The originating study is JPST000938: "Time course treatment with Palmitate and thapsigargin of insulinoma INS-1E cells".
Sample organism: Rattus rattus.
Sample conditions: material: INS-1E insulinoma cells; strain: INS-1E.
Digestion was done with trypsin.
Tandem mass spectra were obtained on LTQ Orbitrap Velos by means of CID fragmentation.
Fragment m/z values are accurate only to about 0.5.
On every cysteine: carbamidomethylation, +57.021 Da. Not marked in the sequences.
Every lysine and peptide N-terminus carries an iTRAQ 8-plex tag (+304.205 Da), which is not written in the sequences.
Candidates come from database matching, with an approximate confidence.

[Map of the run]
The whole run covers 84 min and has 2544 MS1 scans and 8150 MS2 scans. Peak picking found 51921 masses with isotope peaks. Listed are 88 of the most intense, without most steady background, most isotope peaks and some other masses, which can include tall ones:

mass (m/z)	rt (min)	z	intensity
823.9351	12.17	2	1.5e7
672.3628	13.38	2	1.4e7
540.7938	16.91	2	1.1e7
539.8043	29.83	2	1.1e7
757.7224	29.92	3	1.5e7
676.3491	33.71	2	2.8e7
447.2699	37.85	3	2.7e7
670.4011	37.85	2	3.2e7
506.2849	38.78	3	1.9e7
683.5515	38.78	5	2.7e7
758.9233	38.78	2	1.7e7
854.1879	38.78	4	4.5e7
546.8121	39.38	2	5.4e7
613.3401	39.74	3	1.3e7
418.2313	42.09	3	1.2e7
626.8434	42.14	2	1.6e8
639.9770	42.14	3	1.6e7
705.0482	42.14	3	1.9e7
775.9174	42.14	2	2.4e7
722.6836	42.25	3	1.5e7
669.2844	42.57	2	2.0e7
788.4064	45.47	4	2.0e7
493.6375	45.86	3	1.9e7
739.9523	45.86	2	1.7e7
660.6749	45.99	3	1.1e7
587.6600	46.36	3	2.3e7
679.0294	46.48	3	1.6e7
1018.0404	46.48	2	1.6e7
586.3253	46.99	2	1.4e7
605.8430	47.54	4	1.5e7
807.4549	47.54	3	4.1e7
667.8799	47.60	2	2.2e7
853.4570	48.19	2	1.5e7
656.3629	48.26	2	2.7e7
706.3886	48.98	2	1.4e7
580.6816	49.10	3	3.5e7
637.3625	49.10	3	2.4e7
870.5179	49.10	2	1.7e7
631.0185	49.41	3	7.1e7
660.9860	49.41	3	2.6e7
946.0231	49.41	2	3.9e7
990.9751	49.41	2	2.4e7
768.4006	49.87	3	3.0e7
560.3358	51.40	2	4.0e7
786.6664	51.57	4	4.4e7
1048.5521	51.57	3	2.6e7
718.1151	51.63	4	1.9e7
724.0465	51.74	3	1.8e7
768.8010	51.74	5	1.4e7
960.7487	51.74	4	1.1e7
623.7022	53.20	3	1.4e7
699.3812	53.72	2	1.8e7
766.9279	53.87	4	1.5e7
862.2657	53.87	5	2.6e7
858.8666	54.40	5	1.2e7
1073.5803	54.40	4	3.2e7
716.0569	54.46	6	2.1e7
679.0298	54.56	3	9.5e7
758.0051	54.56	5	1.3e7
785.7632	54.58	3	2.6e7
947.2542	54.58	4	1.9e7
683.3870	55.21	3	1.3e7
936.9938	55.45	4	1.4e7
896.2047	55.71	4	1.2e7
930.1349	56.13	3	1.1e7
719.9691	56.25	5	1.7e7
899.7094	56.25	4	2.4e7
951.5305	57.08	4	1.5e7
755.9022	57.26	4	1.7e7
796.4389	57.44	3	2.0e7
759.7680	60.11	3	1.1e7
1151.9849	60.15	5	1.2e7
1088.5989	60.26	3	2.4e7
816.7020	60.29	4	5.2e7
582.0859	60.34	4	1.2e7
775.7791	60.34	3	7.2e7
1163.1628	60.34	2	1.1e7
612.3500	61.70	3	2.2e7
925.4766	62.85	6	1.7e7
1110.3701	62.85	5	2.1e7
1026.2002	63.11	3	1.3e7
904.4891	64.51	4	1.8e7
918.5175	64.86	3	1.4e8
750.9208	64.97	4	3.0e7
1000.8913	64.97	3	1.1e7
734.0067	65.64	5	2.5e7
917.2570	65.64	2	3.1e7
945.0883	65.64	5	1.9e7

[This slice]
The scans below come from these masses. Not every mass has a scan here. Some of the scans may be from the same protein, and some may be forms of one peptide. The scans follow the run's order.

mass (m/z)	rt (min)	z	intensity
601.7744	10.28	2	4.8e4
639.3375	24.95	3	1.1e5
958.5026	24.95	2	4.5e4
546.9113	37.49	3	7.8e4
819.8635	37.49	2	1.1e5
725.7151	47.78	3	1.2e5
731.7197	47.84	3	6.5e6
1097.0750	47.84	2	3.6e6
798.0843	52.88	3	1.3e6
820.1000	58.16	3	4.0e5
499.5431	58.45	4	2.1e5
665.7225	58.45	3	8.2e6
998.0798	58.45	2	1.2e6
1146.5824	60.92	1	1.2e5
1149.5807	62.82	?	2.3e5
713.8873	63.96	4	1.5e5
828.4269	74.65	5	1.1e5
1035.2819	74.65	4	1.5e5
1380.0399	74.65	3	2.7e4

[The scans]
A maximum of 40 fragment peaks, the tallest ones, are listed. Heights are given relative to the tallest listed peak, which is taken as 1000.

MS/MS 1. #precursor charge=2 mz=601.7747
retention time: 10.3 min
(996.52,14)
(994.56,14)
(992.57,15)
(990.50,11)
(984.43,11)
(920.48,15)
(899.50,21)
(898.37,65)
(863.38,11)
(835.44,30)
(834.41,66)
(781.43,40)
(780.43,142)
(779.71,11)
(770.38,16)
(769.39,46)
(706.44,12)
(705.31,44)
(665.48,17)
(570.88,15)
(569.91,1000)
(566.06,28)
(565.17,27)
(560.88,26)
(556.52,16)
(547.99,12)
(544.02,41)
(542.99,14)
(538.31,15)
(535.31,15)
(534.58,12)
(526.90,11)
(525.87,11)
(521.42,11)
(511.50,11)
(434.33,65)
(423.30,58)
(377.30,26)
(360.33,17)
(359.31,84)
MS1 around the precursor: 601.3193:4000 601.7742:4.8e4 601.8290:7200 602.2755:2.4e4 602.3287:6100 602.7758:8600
Explained peaks: [(780.43, "b4"), (434.33, "b1"), (423.30, "y3"), (769.39, "y6"), (781.43, "b4 M+1"), (770.38, "y6 M+1")]
Interpretation: ECADM[Oxidation]TR
Certainty: 0.90
From: Transcription elongation factor A like 3 (Tceal6, M0RBL8, Rattus norvegicus)

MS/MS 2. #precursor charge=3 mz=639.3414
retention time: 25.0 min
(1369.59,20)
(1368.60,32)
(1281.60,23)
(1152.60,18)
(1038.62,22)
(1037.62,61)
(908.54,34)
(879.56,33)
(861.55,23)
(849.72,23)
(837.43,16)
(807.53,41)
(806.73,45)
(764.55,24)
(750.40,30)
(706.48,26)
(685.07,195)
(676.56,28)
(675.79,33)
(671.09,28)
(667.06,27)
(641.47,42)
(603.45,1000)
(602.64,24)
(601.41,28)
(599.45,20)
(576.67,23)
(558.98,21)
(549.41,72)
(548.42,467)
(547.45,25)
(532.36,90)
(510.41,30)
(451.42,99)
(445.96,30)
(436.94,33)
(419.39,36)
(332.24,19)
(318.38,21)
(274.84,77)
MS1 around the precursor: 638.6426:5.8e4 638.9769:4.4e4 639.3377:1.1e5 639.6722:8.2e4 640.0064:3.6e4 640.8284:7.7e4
Explained peaks: [(548.42, "y2"), (685.07, "b10++"), (451.42, "y1"), (532.36, "b2"), (274.84, "y2++"), (549.41, "y2 M+1"), (1037.62, "b7"), (641.47, "b9++"), (807.53, "b5"), (419.39, "b1"), (908.54, "b6"), (879.56, "y5"), (1368.60, "b10"), (510.41, "b7-H2O++"), (445.96, "b6-H2O++"), (601.41, "b3-H2O"), (706.48, "b4"), (764.55, "y4"), (861.55, "y5-H2O"), (1281.60, "b9"), (1038.62, "b7 M+1"), (318.38, "y3++"), (1369.59, "b10 M+1"), (1152.60, "b8")]
Interpretation: NLSSTTEDESPK
Certainty: 0.99
From: Ladinin 1 (Lad1, G3V779, Rattus norvegicus)

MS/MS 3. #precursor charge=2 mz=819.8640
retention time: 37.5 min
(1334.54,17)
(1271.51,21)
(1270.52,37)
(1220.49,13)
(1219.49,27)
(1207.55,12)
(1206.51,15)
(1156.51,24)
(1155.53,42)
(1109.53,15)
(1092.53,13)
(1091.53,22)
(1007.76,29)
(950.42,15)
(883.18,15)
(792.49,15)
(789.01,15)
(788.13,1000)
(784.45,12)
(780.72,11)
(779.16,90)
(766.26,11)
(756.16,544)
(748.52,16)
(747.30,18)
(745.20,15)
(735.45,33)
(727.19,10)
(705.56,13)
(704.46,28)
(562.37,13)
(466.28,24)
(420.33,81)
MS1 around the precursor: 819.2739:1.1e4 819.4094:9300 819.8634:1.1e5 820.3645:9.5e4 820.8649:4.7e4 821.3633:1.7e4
Explained peaks: [(420.33, "b1"), (1155.53, "b7-H2O"), (1219.49, "y10"), (466.28, "y4"), (1156.51, "b7-H2O M+1"), (1220.49, "y10 M+1")]
Interpretation: DCM[Oxidation]LGM[Oxidation]EFSGR
Certainty: 0.90
From: Fatty acid synthase (Fasn, P12785, Rattus norvegicus)

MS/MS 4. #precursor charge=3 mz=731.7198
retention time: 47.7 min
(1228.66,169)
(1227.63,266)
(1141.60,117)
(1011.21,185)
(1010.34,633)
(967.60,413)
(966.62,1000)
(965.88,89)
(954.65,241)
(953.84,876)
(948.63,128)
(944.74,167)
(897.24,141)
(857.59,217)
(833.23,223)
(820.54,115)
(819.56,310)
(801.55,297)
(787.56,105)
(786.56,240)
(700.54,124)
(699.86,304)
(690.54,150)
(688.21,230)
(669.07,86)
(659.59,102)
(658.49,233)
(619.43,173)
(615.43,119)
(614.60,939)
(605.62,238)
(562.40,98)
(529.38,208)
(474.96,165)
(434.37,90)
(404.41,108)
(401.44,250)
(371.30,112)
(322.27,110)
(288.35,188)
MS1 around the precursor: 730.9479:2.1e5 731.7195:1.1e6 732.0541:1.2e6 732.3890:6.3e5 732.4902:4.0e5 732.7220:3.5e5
Explained peaks: [(966.62, "b6"), (614.60, "y11++"), (953.84, "b15++"), (1010.34, "b16++"), (967.60, "b6 M+1"), (819.56, "b5"), (801.55, "b5-H2O"), (1227.63, "y11"), (401.44, "y3"), (786.56, "y6"), (605.62, "y11-H2O++"), (658.49, "y5"), (688.21, "y12++"), (833.23, "b13++"), (857.59, "y7"), (529.38, "y4"), (288.35, "y2"), (619.43, "b3"), (1228.66, "y11 M+1"), (944.74, "b15-H2O++"), (690.54, "a4"), (897.24, "b14++"), (948.63, "b6-H2O"), (700.54, "b4-H2O"), (820.54, "b5 M+1"), (787.56, "y6 M+1"), (659.59, "y5 M+1"), (562.40, "b2"), (434.37, "b1"), (669.07, "b10++")]
Interpretation: EQGVTFPSGEAQEQLIR
Certainty: 0.99
From: Fatty acid synthase (Fasn, P12785, Rattus norvegicus)

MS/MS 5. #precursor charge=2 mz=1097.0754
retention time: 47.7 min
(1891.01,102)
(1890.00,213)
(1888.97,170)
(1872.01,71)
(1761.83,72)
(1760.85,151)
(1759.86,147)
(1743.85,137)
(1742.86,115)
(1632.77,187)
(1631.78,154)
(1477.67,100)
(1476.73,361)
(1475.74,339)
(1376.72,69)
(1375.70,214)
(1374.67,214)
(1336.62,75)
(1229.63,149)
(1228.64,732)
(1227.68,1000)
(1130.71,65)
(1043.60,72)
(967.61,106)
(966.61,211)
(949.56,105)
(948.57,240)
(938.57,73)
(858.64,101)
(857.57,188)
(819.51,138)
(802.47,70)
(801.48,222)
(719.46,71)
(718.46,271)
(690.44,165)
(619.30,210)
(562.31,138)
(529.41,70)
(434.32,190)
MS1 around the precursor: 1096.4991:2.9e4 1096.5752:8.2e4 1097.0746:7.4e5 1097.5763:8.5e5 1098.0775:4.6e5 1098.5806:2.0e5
The same neutral mass as scan 4, in a different charge state and at about the same time. Shared peaks include that scan's b1, b2, b3, b5, b6, y4, y7 and y11.
Explained peaks: [(1227.68, "y11"), (1228.64, "y11 M+1"), (1476.73, "y13 M+1"), (1475.74, "y13"), (718.46, "b4"), (948.57, "b6-H2O"), (801.48, "b5-H2O"), (1374.67, "y12"), (1375.70, "y12 M+1"), (1890.00, "b15-NH3 M+1"), (966.61, "b6"), (619.30, "b3"), (434.32, "b1"), (857.57, "y7"), (1632.77, "y15 M+1"), (1888.97, "b15-NH3"), (690.44, "a4"), (1631.78, "y15"), (1760.85, "y16 M+1"), (1759.86, "y16"), (562.31, "b2"), (819.51, "b5"), (1743.85, "y16-NH3 M+1"), (1742.86, "y16-NH3"), (967.61, "b6 M+1"), (858.64, "y7 M+1"), (1336.62, "b10"), (938.57, "a6"), (1043.60, "y9"), (719.46, "b4 M+1"), (529.41, "y4"), (1130.71, "y10")]
Interpretation: EQGVTFPSGEAQEQLIR
Certainty: 0.99
From: Fatty acid synthase (Fasn, P12785, Rattus norvegicus)

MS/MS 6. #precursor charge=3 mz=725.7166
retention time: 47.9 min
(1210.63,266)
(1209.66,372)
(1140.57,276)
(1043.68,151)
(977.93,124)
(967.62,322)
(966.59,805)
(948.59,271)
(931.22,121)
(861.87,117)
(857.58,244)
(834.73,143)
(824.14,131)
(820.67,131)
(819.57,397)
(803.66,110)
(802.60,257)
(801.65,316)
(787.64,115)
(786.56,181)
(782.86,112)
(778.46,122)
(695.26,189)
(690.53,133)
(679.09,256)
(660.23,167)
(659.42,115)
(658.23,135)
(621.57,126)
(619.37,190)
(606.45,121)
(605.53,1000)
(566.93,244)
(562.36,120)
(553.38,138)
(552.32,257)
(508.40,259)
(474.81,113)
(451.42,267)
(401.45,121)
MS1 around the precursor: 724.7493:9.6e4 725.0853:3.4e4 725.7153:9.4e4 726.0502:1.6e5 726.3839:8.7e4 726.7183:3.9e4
Against scan 5, this peptide measures about 18.01 Da lighter. Shared peaks include scan 5's b2, b3, b5, b6, y7 and y9. Shifted by that mass: scan 5's y11 to 1209.66.
Explained peaks: [(605.53, "y11++"), (966.59, "b6"), (819.57, "b5"), (1209.66, "y11"), (967.62, "b6 M+1"), (948.59, "b6-H2O"), (1210.63, "y11 M+1"), (679.09, "y12++"), (566.93, "b8++"), (857.58, "y7"), (619.37, "b3"), (786.56, "y6"), (660.23, "b10++"), (1043.68, "y9"), (690.53, "a4"), (824.14, "b13++"), (820.67, "b5 M+1"), (401.45, "y3"), (562.36, "b2"), (787.64, "y6 M+1")]
Interpretation: EQGVTFPS[Dehydrated]GEAQEQLIR
Certainty: 0.80
From: Fatty acid synthase (Fasn, P12785, Rattus norvegicus), if the peptide is right

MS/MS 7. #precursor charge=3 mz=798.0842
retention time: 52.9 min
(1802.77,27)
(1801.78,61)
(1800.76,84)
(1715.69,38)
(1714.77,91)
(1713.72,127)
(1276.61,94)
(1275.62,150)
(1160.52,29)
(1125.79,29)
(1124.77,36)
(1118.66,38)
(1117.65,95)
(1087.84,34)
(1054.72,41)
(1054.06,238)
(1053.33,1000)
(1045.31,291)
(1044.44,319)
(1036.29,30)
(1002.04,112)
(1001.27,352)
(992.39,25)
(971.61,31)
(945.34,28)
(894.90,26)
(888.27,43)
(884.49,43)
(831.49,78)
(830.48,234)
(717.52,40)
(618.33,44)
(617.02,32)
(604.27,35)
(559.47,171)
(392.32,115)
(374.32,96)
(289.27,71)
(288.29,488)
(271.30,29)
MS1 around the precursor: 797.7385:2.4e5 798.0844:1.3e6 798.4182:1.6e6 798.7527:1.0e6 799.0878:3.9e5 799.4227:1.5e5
Explained peaks: [(1053.33, "b17++"), (288.29, "y2"), (1001.27, "y18++"), (1044.44, "b17-H2O++ or b17-NH3++"), (830.48, "b5"), (559.47, "y9++"), (1275.62, "b10"), (392.32, "b1"), (1117.65, "y9"), (1276.61, "b10 M+1"), (831.49, "b5 M+1"), (618.33, "b3"), (888.27, "y16++"), (717.52, "b4"), (1118.66, "y9 M+1"), (604.27, "y4-NH3"), (617.02, "y10++"), (971.61, "y7-H2O"), (1160.52, "b9"), (271.30, "y2-NH3")]
Interpretation: SPEVLSGGEDGAVRLW[Dioxidation]DLR
Certainty: 0.40
From: THO complex subunit 6 homolog (Thoc6, Q6AY87, Rattus norvegicus), if the peptide is right

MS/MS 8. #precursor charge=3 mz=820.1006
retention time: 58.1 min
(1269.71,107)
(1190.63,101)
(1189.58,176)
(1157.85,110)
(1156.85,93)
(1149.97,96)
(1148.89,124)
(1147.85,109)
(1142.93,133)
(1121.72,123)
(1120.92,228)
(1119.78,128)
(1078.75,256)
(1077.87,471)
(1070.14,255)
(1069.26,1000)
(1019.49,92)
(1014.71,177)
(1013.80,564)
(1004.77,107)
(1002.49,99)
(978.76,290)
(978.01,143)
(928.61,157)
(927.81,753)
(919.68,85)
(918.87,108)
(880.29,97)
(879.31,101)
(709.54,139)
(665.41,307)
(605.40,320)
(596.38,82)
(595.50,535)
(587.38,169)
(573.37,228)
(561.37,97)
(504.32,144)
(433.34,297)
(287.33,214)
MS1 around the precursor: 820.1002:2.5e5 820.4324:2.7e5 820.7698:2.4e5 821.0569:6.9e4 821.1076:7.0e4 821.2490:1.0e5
Explained peaks: [(1069.26, "b16-H2O++"), (927.81, "y15++"), (1013.80, "y17++"), (595.50, "y9++"), (1077.87, "b16++"), (605.40, "b3"), (433.34, "b1"), (573.37, "y4"), (287.33, "y4++"), (1189.58, "y9"), (587.38, "b3-H2O"), (504.32, "b2"), (978.01, "y16++"), (709.54, "y11++"), (1142.93, "b17++"), (1004.77, "y17-H2O++"), (1269.71, "b9"), (1190.63, "y9 M+1"), (879.31, "y14++"), (1002.49, "y7-NH3"), (1019.49, "y7")]
Interpretation: QATPPIELDAVW[Oxidation]EDIRER
Certainty: 0.70
From: Pre-mRNA processing factor 40 homolog A (Prpf40a, A0A8I5ZVY5, Rattus norvegicus), if the peptide is right

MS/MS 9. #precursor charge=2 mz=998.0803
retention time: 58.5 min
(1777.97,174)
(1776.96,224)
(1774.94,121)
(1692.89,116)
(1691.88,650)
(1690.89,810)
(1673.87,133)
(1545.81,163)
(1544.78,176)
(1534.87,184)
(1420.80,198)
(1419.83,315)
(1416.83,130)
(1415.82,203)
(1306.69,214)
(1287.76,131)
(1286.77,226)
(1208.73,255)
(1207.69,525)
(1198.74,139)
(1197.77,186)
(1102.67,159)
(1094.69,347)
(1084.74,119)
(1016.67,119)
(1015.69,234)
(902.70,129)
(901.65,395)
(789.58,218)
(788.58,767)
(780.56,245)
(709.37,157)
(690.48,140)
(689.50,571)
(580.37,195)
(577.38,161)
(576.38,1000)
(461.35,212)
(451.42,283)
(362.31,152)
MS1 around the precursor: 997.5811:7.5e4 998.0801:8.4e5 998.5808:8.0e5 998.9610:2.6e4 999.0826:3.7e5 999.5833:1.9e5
Explained peaks: [(576.38, "b3"), (788.58, "b5"), (689.50, "b4"), (1207.69, "y8"), (901.65, "b6"), (1094.69, "y7"), (1419.83, "y10"), (451.42, "y1"), (1208.73, "y8 M+1"), (780.56, "y4"), (1015.69, "b7"), (1286.77, "b10"), (789.58, "b5 M+1"), (1306.69, "y9"), (461.35, "b2"), (1415.82, "b11"), (1420.80, "y10 M+1"), (580.37, "y2"), (1197.77, "b9-H2O"), (1534.87, "y11"), (1544.78, "b12"), (1545.81, "b12 M+1"), (577.38, "b3 M+1"), (1102.67, "b8"), (709.37, "y3"), (362.31, "b1"), (690.48, "b4 M+1"), (1287.76, "b10 M+1"), (1416.83, "b11 M+1"), (902.70, "b6 M+1"), (1084.74, "b8-H2O"), (1016.67, "b7 M+1")]
Interpretation: GVDLVLNSLAEEK
Certainty: 0.99
From: Fatty acid synthase (Fasn, P12785, Rattus norvegicus)

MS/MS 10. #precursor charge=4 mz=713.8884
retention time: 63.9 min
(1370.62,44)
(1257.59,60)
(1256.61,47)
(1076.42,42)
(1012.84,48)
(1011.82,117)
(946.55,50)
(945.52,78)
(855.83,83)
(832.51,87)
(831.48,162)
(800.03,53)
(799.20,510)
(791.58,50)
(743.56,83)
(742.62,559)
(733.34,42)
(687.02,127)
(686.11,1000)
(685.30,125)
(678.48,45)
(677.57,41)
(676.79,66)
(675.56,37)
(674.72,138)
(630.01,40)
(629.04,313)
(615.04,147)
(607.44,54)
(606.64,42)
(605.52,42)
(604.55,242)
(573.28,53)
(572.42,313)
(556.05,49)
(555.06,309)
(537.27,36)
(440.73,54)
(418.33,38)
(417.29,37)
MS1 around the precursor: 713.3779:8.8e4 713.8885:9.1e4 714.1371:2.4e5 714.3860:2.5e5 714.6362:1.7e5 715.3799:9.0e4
Explained peaks: [(686.11, "y9++"), (742.62, "y10++"), (799.20, "y11++"), (629.04, "b8++"), (572.42, "b7++"), (555.06, "y7++ or b2"), (604.55, "y8++"), (831.48, "b4"), (674.72, "y15+++"), (685.30, "b9++"), (1011.82, "y15++"), (832.51, "b4 M+1"), (855.83, "y12++"), (945.52, "b5"), (440.73, "y5++"), (607.44, "y2"), (946.55, "b5 M+1"), (1256.61, "b8"), (1370.62, "y9"), (1076.42, "y16++"), (537.27, "b2-H2O")]
Interpretation: SYFENT[Dehydrated]DILIYVIDSADRK
Certainty: 0.60
Alternatives: SYFENTD[Dehydrated]ILIYVIDSADRK - 0.25
These differ only in where the modification sits.
From: ADP-ribosylation factor-like protein 3 (Arl3, P37996, Rattus norvegicus)

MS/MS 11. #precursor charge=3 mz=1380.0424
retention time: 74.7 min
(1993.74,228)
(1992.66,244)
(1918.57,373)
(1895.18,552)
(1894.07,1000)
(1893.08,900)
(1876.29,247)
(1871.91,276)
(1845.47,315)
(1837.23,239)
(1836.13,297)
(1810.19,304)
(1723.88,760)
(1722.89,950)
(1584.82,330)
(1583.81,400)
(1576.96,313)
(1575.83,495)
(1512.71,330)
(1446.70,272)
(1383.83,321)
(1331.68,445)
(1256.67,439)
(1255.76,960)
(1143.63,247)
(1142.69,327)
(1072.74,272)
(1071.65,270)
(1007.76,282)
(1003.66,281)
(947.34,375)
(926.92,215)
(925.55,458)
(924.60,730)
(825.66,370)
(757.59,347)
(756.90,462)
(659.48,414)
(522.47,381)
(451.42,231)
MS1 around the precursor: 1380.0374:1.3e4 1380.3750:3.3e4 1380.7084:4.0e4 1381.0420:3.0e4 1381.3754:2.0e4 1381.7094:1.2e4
Explained peaks: [(1894.07, "y14 M+1"), (1255.76, "b9"), (1722.89, "y12"), (1893.08, "y14"), (1723.88, "y12 M+1"), (924.60, "b6"), (1575.83, "y11"), (756.90, "y17+++ or b11++"), (925.55, "b6 M+1"), (1331.68, "y9"), (1256.67, "b9 M+1"), (659.48, "y3"), (1583.81, "b12"), (522.47, "y2"), (947.34, "y14++"), (825.66, "y5-H2O or b5"), (1512.71, "b11"), (1584.82, "b12 M+1"), (1142.69, "b8"), (1383.83, "b10"), (1576.96, "y11 M+1"), (1836.13, "y13"), (1003.66, "y6"), (1071.65, "b7"), (1143.63, "b8 M+1"), (1837.23, "y13 M+1"), (451.42, "y1")]
Interpretation: FQSSAVM[Oxidation]ALQEASEAYLVGLFEDTNLCAIHAK
Certainty: 0.99
From: Histone H3 (H3c13, A6KLN8, Rattus norvegicus)

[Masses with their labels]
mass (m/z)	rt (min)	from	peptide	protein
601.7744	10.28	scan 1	ECADM[Oxidation]TR	Tceal6
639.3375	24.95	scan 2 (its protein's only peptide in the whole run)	NLSSTTEDESPK	Lad1 (rests on one peptide)
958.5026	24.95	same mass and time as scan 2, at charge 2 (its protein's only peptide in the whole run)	NLSSTTEDESPK	Lad1 (rests on one peptide)
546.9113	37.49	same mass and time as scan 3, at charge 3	DCM[Oxidation]LGM[Oxidation]EFSGR	Fasn
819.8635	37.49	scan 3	DCM[Oxidation]LGM[Oxidation]EFSGR	Fasn
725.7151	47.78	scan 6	EQGVTFPS[Dehydrated]GEAQEQLIR (uncertain)	Fasn, if the peptide is right
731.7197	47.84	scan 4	EQGVTFPSGEAQEQLIR	Fasn
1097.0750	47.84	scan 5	EQGVTFPSGEAQEQLIR	Fasn
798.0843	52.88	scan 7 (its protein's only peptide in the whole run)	SPEVLSGGEDGAVRLW[Dioxidation]DLR (only a guess)	Thoc6, if the peptide is right (rests on one peptide)
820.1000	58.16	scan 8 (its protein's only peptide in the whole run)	QATPPIELDAVW[Oxidation]EDIRER (uncertain)	Prpf40a, if the peptide is right (rests on one peptide)
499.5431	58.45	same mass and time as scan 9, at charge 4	GVDLVLNSLAEEK	Fasn
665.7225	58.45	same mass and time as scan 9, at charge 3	GVDLVLNSLAEEK	Fasn
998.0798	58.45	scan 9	GVDLVLNSLAEEK	Fasn
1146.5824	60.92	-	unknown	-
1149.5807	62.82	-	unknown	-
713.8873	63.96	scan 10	SYFENT[Dehydrated]DILIYVIDSADRK (site uncertain)	Arl3
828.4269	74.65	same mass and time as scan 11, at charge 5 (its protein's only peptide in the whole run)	FQSSAVM[Oxidation]ALQEASEAYLVGLFEDTNLCAIHAK	H3c13 (rests on one peptide)
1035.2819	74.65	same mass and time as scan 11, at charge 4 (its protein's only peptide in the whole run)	FQSSAVM[Oxidation]ALQEASEAYLVGLFEDTNLCAIHAK	H3c13 (rests on one peptide)
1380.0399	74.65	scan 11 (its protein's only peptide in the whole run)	FQSSAVM[Oxidation]ALQEASEAYLVGLFEDTNLCAIHAK	H3c13 (rests on one peptide)

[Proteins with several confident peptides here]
- Scans 3, 4, 5 and 9: 3 peptides of Fatty acid synthase (Fasn, P12785, Rattus norvegicus). These scans cover residues 258-274, 1590-1600 and 1734-1746 of its 2505 residues. Scan 6 may belong here too.